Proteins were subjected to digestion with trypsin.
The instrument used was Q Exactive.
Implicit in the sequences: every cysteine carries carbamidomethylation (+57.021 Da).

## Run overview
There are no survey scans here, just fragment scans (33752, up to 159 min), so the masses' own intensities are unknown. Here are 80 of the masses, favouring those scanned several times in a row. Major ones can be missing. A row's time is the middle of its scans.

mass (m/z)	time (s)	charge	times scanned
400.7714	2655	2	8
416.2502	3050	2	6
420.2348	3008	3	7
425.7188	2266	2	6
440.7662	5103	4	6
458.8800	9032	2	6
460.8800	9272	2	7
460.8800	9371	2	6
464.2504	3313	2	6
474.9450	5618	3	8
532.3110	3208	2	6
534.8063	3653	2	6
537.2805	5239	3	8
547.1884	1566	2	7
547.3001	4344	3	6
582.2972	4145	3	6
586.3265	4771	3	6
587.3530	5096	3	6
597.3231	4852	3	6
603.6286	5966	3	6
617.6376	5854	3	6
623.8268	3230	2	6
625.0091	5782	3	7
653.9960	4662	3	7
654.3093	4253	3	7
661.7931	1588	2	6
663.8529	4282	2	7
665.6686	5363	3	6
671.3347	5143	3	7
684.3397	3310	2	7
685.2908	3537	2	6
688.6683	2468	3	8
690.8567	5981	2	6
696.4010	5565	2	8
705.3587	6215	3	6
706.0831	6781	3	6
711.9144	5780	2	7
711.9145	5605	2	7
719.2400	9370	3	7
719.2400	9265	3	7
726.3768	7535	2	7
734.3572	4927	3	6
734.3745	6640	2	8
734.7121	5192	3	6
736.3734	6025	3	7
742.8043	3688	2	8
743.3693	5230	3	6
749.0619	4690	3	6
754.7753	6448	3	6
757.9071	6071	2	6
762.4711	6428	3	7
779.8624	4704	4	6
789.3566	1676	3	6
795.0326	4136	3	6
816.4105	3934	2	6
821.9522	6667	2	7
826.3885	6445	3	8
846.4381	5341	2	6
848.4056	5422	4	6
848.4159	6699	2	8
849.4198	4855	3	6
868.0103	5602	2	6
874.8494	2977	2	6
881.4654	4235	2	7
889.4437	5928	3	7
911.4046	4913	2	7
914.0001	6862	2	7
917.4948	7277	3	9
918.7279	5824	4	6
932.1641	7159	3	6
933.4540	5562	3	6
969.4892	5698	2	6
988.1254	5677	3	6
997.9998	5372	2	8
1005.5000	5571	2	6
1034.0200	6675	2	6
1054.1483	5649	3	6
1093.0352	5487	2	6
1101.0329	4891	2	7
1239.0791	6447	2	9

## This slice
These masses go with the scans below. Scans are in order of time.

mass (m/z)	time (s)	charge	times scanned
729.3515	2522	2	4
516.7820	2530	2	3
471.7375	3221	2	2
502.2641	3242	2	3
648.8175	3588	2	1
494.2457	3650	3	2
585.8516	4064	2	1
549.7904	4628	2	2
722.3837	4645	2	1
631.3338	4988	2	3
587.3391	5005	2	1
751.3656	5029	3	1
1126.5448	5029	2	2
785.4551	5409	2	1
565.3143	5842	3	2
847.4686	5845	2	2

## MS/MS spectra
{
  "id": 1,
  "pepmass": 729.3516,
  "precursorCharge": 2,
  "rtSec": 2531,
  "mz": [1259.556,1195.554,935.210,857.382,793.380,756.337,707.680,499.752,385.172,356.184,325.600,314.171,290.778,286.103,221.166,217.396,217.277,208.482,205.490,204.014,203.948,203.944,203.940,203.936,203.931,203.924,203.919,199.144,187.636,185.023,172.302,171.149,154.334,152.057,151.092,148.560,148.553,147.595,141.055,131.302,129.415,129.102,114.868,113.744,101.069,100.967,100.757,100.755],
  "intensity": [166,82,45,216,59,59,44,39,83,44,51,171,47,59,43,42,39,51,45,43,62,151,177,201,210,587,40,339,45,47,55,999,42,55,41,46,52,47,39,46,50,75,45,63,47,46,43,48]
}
Ion assignments:
1259.556	y11
199.144	b2
129.102	y1-H2O
171.149	a2
ID: VVSYNATISSCEK
Probability: 40%
Could also be: another sequence or form [60%]

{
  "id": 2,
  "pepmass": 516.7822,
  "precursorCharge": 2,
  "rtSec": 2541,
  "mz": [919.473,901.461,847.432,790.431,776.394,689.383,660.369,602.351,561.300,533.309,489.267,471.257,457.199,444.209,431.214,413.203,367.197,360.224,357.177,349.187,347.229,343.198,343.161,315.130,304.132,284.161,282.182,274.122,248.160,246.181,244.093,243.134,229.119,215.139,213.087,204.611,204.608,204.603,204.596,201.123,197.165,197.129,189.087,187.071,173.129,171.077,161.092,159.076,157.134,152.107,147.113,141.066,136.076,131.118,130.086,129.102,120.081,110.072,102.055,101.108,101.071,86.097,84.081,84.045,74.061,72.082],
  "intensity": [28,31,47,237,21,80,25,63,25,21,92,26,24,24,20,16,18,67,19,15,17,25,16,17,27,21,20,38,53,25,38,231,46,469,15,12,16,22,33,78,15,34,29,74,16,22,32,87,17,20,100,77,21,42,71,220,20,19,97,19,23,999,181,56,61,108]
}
Ion assignments:
147.113	y1
246.181	y2
360.224	y3
489.267	y4
602.351	y5
689.383	y6
790.431	y7
919.473	y8
243.134	b2
431.214	b4
129.102	y1-H2O
130.086	y1-NH3
343.198	y3-NH3
471.257	y4-H2O
901.461	y8-H2O
413.203	b4-H2O
215.139	a2
161.092	int(TS-CO)
171.077	int(TS-H2O)
173.129	int(SI-CO)
189.087	int(TS)
201.123	int(SI)
244.093	int(EN)
343.161	int(ENV)
357.177	int(IEN)
444.209	int(SIEN)
72.082	immonium V
74.061	immonium T
84.045	immonium E-H2O
84.081	immonium K-NH3
86.097	immonium L/I
101.108	immonium K
102.055	immonium E
ID: LETSIENVK
Probability: 99%
Could also be: none in contention

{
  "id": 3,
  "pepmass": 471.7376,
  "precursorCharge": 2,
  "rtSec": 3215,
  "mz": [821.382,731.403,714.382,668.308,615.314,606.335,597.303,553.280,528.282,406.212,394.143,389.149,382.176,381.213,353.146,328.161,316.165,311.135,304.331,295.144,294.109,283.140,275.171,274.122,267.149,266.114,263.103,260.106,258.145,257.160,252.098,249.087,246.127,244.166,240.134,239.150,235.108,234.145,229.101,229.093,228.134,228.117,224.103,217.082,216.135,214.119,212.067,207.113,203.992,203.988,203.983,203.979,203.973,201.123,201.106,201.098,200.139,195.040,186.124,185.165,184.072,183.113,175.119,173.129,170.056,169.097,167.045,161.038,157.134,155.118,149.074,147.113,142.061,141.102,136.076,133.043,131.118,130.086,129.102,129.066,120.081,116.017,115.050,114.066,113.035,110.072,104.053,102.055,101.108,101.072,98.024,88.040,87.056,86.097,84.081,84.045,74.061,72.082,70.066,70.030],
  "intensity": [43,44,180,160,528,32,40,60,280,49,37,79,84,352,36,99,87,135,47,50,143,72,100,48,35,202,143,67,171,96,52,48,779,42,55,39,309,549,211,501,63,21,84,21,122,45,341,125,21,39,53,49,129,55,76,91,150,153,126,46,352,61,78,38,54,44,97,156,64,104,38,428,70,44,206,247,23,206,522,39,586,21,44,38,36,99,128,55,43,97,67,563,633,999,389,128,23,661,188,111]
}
Ion assignments:
147.113	y1
234.145	y2
381.213	y3
528.282	y4
615.314	y5
714.382	y6
229.093	b2
328.161	b3
129.102	y1-H2O
130.086	y1-NH3
216.135	y2-H2O
597.303	y5-H2O
212.067	b2-NH3
311.135	b3-NH3
87.056	a1
201.098	a2
382.176	int(SFF)
72.082	immonium V
84.081	immonium K-NH3
101.108	immonium K
120.081	immonium F
ID: NNVSFFSK
Probability: 99%
Could also be: none in contention

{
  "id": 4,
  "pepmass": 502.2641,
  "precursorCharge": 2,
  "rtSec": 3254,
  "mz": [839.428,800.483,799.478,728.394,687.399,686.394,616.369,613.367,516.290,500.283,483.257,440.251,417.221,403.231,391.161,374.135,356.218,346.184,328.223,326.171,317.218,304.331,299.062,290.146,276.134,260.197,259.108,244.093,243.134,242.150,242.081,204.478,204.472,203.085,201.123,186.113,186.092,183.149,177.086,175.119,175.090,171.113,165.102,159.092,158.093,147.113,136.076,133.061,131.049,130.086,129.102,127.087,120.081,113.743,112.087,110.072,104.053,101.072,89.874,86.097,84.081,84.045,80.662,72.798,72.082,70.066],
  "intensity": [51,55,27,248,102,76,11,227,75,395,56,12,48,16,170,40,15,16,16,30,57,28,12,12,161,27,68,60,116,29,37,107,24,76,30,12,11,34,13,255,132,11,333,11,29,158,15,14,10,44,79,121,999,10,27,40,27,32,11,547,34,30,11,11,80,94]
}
Ion assignments:
175.119	y1
290.146	y2
403.231	y3
500.283	y4
613.367	y5
728.394	y6
276.134	b2
391.161	b3
158.093	y1-NH3
483.257	y4-NH3
839.428	y7-NH3
259.108	b2-NH3
374.135	b3-NH3
244.093	int(QD)
326.171	int(DIP)
70.066	immonium P
84.045	immonium Q-NH3
86.097	immonium L/I
101.072	immonium Q
112.087	immonium R-NH3
120.081	immonium F
ID: FQDIPIDR
Probability: 99%
Could also be: none in contention
Looks chimeric with: AMIGIVAGGGR, charge 2, m/z 501.28; its peaks: b2 203.085, y4 346.184, y5 417.221, y6 516.290, y8 686.394, y9 799.478

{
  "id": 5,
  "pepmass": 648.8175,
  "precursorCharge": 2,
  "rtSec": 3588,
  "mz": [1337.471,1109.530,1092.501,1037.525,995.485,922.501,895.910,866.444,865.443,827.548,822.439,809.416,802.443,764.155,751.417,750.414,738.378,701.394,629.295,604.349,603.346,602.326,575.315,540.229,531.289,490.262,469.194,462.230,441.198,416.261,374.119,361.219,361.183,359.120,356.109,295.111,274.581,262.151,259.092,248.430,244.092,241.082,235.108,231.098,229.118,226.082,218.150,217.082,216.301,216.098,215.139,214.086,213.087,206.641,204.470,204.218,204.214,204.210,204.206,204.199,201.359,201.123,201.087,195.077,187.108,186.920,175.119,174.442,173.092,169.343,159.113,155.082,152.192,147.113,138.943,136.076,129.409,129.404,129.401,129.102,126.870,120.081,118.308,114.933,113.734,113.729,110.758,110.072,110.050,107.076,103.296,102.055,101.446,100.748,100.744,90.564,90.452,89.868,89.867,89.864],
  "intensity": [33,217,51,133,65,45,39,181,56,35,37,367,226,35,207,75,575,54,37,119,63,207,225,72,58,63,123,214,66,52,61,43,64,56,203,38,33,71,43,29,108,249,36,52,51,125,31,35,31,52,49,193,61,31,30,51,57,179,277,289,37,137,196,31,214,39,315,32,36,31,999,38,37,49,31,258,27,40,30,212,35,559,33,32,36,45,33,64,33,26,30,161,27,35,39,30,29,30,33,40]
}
Ion assignments:
175.119	y1
361.183	y3
462.230	y4
575.315	y5
738.378	y6
809.416	y7
922.501	y8
1037.525	y9
259.092	b2
374.119	b3
241.082	b2-H2O
356.109	b3-H2O
469.194	b4-H2O
540.229	b5-H2O
102.055	a1
231.098	a2
136.076	immonium Y
ID: EEDLAYITGER isolated at M+1
Probability: 90%
Could also be: none in contention

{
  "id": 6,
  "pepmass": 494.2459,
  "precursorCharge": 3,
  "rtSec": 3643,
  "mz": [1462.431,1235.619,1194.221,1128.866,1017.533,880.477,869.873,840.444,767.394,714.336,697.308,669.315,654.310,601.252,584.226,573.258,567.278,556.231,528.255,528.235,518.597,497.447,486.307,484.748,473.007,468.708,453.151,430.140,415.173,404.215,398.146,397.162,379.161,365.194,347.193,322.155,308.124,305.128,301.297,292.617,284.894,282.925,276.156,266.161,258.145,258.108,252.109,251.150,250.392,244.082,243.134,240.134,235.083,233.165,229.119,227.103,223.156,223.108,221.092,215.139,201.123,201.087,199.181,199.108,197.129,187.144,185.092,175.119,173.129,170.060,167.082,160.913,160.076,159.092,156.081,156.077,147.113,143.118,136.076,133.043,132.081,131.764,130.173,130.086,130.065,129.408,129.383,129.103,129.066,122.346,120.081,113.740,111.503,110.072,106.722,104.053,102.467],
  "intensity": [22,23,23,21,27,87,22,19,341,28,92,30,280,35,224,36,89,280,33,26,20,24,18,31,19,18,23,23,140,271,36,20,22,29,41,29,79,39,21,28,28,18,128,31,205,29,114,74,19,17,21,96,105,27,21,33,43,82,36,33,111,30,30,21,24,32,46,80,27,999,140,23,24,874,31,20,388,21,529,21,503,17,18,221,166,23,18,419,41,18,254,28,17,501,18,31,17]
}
Ion assignments:
147.113	y1
276.156	y2
347.193	y3
404.215	y4
567.278	y5
654.310	y6
767.394	y7
880.477	y8
1017.533	y9
601.252	b4
714.336	b5
129.103	y1-H2O
130.086	y1-NH3
258.145	y2-H2O
584.226	b4-NH3
292.617	b4-NH3^2
697.308	b5-NH3
322.155	a2
573.258	a4
129.066	int(GA)
173.129	int(LS-CO)
201.087	int(AE)
201.123	int(LS)
221.092	int(YG)
223.156	int(HI-CO)
251.150	int(HI)
252.109	int(NH)
258.108	int(GAE)
308.124	int(SYG)
365.194	int(NHI)
379.161	int(SYGA)
415.173	int(YNH)
528.255	int(YNHI)
110.072	immonium H
136.076	immonium Y
159.092	immonium W
ID: WYNHILSYGAEK
Probability: 99%
Could also be: none in contention

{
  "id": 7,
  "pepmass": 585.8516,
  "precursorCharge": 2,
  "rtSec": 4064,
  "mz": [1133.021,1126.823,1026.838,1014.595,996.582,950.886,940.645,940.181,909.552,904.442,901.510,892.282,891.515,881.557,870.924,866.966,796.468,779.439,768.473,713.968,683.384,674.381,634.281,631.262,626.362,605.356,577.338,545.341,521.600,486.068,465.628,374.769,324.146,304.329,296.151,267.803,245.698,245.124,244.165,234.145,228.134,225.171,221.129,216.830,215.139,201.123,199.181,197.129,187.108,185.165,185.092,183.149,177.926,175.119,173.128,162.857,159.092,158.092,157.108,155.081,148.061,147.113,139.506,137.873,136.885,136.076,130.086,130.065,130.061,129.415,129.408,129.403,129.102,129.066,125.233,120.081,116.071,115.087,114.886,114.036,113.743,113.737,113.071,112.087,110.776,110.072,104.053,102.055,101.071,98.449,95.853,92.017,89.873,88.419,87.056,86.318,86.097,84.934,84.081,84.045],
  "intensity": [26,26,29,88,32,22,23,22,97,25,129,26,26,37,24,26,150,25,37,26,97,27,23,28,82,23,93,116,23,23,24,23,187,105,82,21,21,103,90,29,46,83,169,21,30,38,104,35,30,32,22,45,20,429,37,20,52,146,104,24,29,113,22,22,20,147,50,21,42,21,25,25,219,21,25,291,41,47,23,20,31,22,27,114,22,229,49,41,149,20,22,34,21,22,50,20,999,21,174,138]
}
Ion assignments:
175.119	y1
545.341	y5
674.381	y6
901.510	y8
1014.595	y9
626.362	b5
683.384	b6
796.468	b7
909.552	b8
996.582	b9
157.108	y1-H2O
158.092	y1-NH3
245.124	y2-NH3
779.439	b7-NH3
768.473	a7
881.557	a8
577.338	precursor-NH3^2
84.045	immonium E-H2O
86.097	immonium L/I
87.056	immonium N
102.055	immonium E
112.087	immonium R-NH3
ID: RINLEGILSR
Probability: 99%
Could also be: none in contention

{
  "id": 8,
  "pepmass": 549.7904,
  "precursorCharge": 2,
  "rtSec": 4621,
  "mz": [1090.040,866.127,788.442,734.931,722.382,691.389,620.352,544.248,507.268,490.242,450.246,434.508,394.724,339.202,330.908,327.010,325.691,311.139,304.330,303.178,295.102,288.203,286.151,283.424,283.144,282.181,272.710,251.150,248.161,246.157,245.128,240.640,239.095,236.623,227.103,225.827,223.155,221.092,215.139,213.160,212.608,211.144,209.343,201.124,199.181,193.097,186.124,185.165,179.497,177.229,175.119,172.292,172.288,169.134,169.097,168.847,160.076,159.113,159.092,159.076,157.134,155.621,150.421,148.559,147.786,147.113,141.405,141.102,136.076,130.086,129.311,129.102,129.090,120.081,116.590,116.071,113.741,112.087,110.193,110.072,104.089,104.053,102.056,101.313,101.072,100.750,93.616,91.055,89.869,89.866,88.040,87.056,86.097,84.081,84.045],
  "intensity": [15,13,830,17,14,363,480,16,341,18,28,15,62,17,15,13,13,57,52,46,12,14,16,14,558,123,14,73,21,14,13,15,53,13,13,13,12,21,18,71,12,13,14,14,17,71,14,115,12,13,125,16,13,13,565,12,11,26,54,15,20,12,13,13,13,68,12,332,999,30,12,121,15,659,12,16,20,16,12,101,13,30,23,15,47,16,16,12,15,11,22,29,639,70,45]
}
Ion assignments:
175.119	y1
246.157	y2
303.178	y3
450.246	y4
507.268	y5
620.352	y6
691.389	y7
788.442	y8
394.724	y8^2
311.139	b2
286.151	y3-NH3
490.242	y5-NH3
283.144	a2
141.102	int(PA-CO)
169.097	int(PA)
245.128	int(FP)
282.181	int(PAL)
339.202	int(PALG)
86.097	immonium L/I
112.087	immonium R-NH3
120.081	immonium F
136.076	immonium Y
ID: YFPALGFGAR
Probability: 99%
Could also be: none in contention

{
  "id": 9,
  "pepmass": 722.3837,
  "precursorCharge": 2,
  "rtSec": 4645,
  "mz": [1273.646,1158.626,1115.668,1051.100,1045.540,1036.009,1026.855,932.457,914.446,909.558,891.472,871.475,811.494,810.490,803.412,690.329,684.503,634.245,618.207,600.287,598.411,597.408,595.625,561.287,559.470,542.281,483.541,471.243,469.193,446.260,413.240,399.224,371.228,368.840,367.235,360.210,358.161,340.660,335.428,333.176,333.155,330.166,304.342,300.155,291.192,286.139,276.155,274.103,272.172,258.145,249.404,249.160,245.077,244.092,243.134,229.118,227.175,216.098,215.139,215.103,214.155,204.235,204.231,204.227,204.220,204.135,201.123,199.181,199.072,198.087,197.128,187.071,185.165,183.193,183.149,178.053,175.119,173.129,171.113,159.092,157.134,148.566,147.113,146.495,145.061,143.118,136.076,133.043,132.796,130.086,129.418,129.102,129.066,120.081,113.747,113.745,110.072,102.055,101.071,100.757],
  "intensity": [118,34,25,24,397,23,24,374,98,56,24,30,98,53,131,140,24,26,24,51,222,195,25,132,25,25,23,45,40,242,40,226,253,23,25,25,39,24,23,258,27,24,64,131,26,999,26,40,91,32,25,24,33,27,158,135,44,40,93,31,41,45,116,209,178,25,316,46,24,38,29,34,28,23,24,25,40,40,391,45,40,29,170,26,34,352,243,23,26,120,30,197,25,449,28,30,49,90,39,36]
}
Ion assignments: none
ID: unassigned

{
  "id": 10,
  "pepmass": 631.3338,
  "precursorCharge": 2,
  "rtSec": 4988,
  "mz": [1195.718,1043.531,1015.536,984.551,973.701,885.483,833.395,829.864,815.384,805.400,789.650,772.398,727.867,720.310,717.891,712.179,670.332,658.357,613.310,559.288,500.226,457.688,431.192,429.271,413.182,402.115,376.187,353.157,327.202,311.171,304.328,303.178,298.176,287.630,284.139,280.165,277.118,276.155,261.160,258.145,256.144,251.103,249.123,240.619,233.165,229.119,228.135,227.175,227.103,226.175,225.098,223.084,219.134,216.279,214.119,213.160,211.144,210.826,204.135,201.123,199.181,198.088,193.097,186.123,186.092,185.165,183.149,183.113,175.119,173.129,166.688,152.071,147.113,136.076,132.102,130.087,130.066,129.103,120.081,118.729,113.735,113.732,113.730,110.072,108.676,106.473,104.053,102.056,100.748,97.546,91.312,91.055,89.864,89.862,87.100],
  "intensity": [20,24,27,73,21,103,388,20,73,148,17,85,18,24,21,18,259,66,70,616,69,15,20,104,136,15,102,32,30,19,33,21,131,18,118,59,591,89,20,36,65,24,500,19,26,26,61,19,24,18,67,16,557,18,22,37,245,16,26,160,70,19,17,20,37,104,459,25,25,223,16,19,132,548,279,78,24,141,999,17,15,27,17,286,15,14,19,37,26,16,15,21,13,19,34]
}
Ion assignments:
132.102	y1
219.134	y2
429.271	y4
225.098	b2
353.157	b3
500.226	b4
613.310	b5
670.332	b6
833.395	b7
1043.531	b9
201.123	y2-H2O
815.384	b7-H2O
805.400	a7
1015.536	a9
183.149	int(PI-CO)
211.144	int(PI)
233.165	int(FI-CO)
261.160	int(FI)
280.165	int(PIS-H2O)
298.176	int(PIS)
110.072	immonium H
120.081	immonium F
136.076	immonium Y
ID: HSQFIGYPISL
Probability: 99%
Could also be: none in contention

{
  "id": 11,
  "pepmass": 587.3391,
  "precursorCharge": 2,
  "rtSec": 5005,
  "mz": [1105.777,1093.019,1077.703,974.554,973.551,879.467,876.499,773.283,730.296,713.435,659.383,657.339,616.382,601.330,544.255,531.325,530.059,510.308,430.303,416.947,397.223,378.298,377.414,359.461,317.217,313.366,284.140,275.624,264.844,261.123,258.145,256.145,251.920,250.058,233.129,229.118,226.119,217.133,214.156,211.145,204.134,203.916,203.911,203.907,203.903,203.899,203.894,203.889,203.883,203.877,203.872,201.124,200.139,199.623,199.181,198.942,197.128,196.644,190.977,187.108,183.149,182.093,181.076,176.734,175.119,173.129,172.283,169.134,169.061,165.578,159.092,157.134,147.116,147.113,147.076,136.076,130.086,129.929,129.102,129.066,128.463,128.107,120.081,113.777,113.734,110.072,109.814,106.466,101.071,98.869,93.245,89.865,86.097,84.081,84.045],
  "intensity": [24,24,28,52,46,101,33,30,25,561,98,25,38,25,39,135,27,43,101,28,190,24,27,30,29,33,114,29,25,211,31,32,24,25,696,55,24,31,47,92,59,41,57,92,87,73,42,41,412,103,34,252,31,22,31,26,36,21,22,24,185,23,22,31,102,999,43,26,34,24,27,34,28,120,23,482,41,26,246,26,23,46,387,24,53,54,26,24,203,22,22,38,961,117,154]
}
Ion assignments:
147.113	y1
204.134	y2
317.217	y3
430.303	y4
616.382	y5
713.435	y6
876.499	y7
973.551	y8
201.124	b2
129.102	y1-H2O
130.086	y1-NH3
187.108	y2-NH3
173.129	a2
397.223	int(PWL)
510.308	int(PWLL)
544.255	int(PYPW)
657.339	int(PYPWL)
84.081	immonium K-NH3
86.097	immonium L/I
136.076	immonium Y
159.092	immonium W
974.554	y8 M+1
ID: TVPYPWLLGK
Probability: 99%
Could also be: none in contention

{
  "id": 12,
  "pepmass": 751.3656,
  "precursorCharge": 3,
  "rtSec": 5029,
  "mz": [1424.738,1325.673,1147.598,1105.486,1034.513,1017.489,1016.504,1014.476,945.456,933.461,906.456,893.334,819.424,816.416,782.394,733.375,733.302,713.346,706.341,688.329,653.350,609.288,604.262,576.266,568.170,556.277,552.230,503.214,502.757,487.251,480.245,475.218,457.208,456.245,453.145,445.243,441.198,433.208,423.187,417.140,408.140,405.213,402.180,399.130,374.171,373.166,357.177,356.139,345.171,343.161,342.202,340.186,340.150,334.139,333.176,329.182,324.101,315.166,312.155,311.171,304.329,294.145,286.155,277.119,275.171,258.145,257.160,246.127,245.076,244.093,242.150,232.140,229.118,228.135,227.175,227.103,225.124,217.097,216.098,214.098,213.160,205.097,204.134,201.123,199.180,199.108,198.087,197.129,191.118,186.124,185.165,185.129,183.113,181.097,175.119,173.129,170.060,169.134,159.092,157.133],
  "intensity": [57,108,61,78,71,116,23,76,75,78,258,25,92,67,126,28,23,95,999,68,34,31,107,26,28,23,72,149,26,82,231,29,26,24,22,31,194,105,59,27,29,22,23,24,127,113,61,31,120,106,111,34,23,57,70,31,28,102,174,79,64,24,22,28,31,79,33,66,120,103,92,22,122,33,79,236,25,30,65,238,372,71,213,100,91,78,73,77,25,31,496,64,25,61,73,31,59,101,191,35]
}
Ion assignments:
204.134	y2
333.176	y3
480.245	y4
609.288	y5
706.341	y6
819.424	y7
906.456	y8
1034.513	y9
1147.598	y10
213.160	b2
342.202	b3
653.350	b6
782.394	b7
945.456	b8
1105.486	b9
186.124	y2-H2O
315.166	y3-H2O
688.329	y6-H2O
1016.504	y9-H2O
1017.489	y9-NH3
185.165	a2
169.134	int(PV-CO)
173.129	int(SL-CO)
183.113	int(SL-H2O)
197.129	int(PV)
198.087	int(QS-H2O)
199.108	int(EP-CO)
201.123	int(SL)
216.098	int(QS)
227.103	int(EP)
229.118	int(VE)
242.150	int(IQ)
245.076	int(DE)
277.119	int(EF)
311.171	int(IQS-H2O)
312.155	int(PVD)
324.101	int(YC)
329.182	int(IQS)
334.139	int(FEG)
340.186	int(LPE)
374.171	int(PEF)
402.180	int(CIQ)
408.140	int(DEY)
441.198	int(EPVD)
453.145	int(EYC)
487.251	int(LPEF)
503.214	int(PEFE)
568.170	int(DEYC)
604.262	int(PVDEY)
ID: LVEPVDEYCIQSLPEFEGK
Probability: 99%
Could also be: none in contention

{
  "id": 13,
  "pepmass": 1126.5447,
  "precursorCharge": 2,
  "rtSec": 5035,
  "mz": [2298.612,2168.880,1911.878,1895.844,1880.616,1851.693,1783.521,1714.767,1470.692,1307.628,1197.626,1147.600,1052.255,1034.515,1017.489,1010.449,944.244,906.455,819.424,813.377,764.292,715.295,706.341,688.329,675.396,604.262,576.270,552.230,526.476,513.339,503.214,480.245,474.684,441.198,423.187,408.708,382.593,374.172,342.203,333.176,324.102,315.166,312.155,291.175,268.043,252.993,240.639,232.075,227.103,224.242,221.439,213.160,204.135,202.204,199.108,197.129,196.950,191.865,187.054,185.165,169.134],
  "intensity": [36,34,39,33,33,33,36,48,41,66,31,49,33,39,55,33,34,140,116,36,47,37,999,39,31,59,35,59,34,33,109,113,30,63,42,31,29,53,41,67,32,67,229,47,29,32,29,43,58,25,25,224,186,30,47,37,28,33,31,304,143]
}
The same neutral mass as scan 12, at another charge and at about the same time. Recurring here: scan 12's y2, y3, y4, y6, y7, y8, y9 and y10.
Ion assignments:
204.135	y2
333.176	y3
480.245	y4
706.341	y6
819.424	y7
906.455	y8
1034.515	y9
1147.600	y10
1307.628	y11
1470.692	y12
1714.767	y14
213.160	b2
342.203	b3
315.166	y3-H2O
688.329	y6-H2O
1017.489	y9-NH3
185.165	a2
169.134	int(PV-CO)
197.129	int(PV)
199.108	int(EP-CO)
227.103	int(EP)
312.155	int(PVD)
324.102	int(YC)
374.172	int(PEF)
441.198	int(EPVD)
503.214	int(PEFE)
604.262	int(PVDEY)
764.292	int(PVDEYC)
ID: LVEPVDEYCIQSLPEFEGK
Probability: 99%
Could also be: none in contention

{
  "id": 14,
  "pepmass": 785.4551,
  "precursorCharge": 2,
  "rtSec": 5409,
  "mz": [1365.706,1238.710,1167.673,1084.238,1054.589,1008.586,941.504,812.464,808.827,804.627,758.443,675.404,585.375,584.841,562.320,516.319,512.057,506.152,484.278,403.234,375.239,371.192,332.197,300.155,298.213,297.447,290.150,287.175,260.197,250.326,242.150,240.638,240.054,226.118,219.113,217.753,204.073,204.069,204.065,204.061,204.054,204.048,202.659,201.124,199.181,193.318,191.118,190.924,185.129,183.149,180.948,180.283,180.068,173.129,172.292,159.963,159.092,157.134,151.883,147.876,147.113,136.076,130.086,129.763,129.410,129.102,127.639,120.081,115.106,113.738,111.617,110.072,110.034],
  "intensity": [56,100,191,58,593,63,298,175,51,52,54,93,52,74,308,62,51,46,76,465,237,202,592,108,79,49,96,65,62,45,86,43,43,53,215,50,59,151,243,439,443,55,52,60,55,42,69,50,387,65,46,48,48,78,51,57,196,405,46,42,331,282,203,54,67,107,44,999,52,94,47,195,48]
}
Ion assignments:
147.113	y1
260.197	y2
562.320	y5
675.404	y6
812.464	y7
941.504	y8
1054.589	y9
1167.673	y10
1238.710	y11
185.129	b2
332.197	b3
403.234	b4
516.319	b5
758.443	b7
1008.586	b9
129.102	y1-H2O
130.086	y1-NH3
157.134	a2
375.239	a4
173.129	int(LS-CO)
191.118	int(AF-CO)
201.124	int(LS)
219.113	int(AF)
242.150	int(QL)
290.150	int(AFA)
298.213	int(AII)
110.072	immonium H
120.081	immonium F
ID: LAFAIIEHLSSQLK
Probability: 99%
Could also be: none in contention

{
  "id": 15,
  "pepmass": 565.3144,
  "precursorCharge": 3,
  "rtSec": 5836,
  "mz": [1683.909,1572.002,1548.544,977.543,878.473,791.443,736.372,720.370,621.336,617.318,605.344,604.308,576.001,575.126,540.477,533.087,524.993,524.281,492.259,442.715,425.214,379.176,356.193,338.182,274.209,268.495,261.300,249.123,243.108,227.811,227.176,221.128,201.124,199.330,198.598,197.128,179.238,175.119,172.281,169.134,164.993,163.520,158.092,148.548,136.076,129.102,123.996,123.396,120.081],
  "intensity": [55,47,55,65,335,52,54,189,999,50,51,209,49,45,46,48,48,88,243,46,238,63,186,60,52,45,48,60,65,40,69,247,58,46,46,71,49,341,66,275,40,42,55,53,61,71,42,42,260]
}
Ion assignments:
175.119	y1
338.182	y2
425.214	y3
524.281	y4
621.336	y5
791.443	y7
878.473	y8
977.543	y9
249.123	b2
604.308	b5
158.092	y1-NH3
221.128	a2
169.134	int(PV-CO)
197.128	int(PV)
243.108	int(NQ)
356.193	int(LNQ)
120.081	immonium F
136.076	immonium Y
ID: TFLNQLVSGLPVSYR
Probability: 99%
Could also be: none in contention

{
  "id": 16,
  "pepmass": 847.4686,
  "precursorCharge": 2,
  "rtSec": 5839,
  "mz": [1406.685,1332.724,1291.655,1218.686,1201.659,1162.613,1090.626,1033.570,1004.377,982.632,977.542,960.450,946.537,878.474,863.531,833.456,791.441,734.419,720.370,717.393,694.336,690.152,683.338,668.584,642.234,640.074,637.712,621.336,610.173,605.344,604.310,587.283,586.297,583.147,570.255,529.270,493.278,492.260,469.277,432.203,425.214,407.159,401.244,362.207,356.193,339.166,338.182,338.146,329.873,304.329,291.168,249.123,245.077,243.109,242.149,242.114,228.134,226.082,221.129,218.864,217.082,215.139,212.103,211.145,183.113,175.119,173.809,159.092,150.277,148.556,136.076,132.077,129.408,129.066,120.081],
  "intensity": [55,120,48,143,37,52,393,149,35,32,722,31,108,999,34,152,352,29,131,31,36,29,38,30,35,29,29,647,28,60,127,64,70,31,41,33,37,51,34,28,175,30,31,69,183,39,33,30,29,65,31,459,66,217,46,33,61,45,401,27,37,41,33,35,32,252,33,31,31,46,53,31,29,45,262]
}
Same neutral mass as scan 15, in a different charge state and at about the same time. Shared peaks include scan 15's b5, y1, y2, y3, y5, y7, y8 and y9.
Ion assignments:
175.119	y1
338.182	y2
425.214	y3
621.336	y5
734.419	y6
791.441	y7
878.474	y8
977.542	y9
1090.626	y10
1218.686	y11
1332.724	y12
249.123	b2
362.207	b3
604.310	b5
717.393	b6
1201.659	y11-NH3
586.297	b5-H2O
587.283	b5-NH3
221.129	a2
211.145	int(LP)
228.134	int(LN)
242.149	int(QL)
243.109	int(NQ)
356.193	int(LNQ)
469.277	int(LNQL)
120.081	immonium F
136.076	immonium Y
ID: TFLNQLVSGLPVSYR
Probability: 99%
Could also be: none in contention

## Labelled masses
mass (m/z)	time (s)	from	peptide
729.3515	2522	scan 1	VVSYNATISSCEK (only a guess)
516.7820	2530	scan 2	LETSIENVK
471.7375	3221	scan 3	NNVSFFSK
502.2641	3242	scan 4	FQDIPIDR
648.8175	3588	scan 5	EEDLAYITGER isolated at M+1
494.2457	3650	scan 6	WYNHILSYGAEK
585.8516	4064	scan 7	RINLEGILSR
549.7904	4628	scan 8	YFPALGFGAR
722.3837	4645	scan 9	unlabelled
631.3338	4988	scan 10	HSQFIGYPISL
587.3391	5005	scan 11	TVPYPWLLGK
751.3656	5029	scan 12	LVEPVDEYCIQSLPEFEGK
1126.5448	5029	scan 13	LVEPVDEYCIQSLPEFEGK
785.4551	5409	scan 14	LAFAIIEHLSSQLK
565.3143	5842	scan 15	TFLNQLVSGLPVSYR
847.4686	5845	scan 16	TFLNQLVSGLPVSYR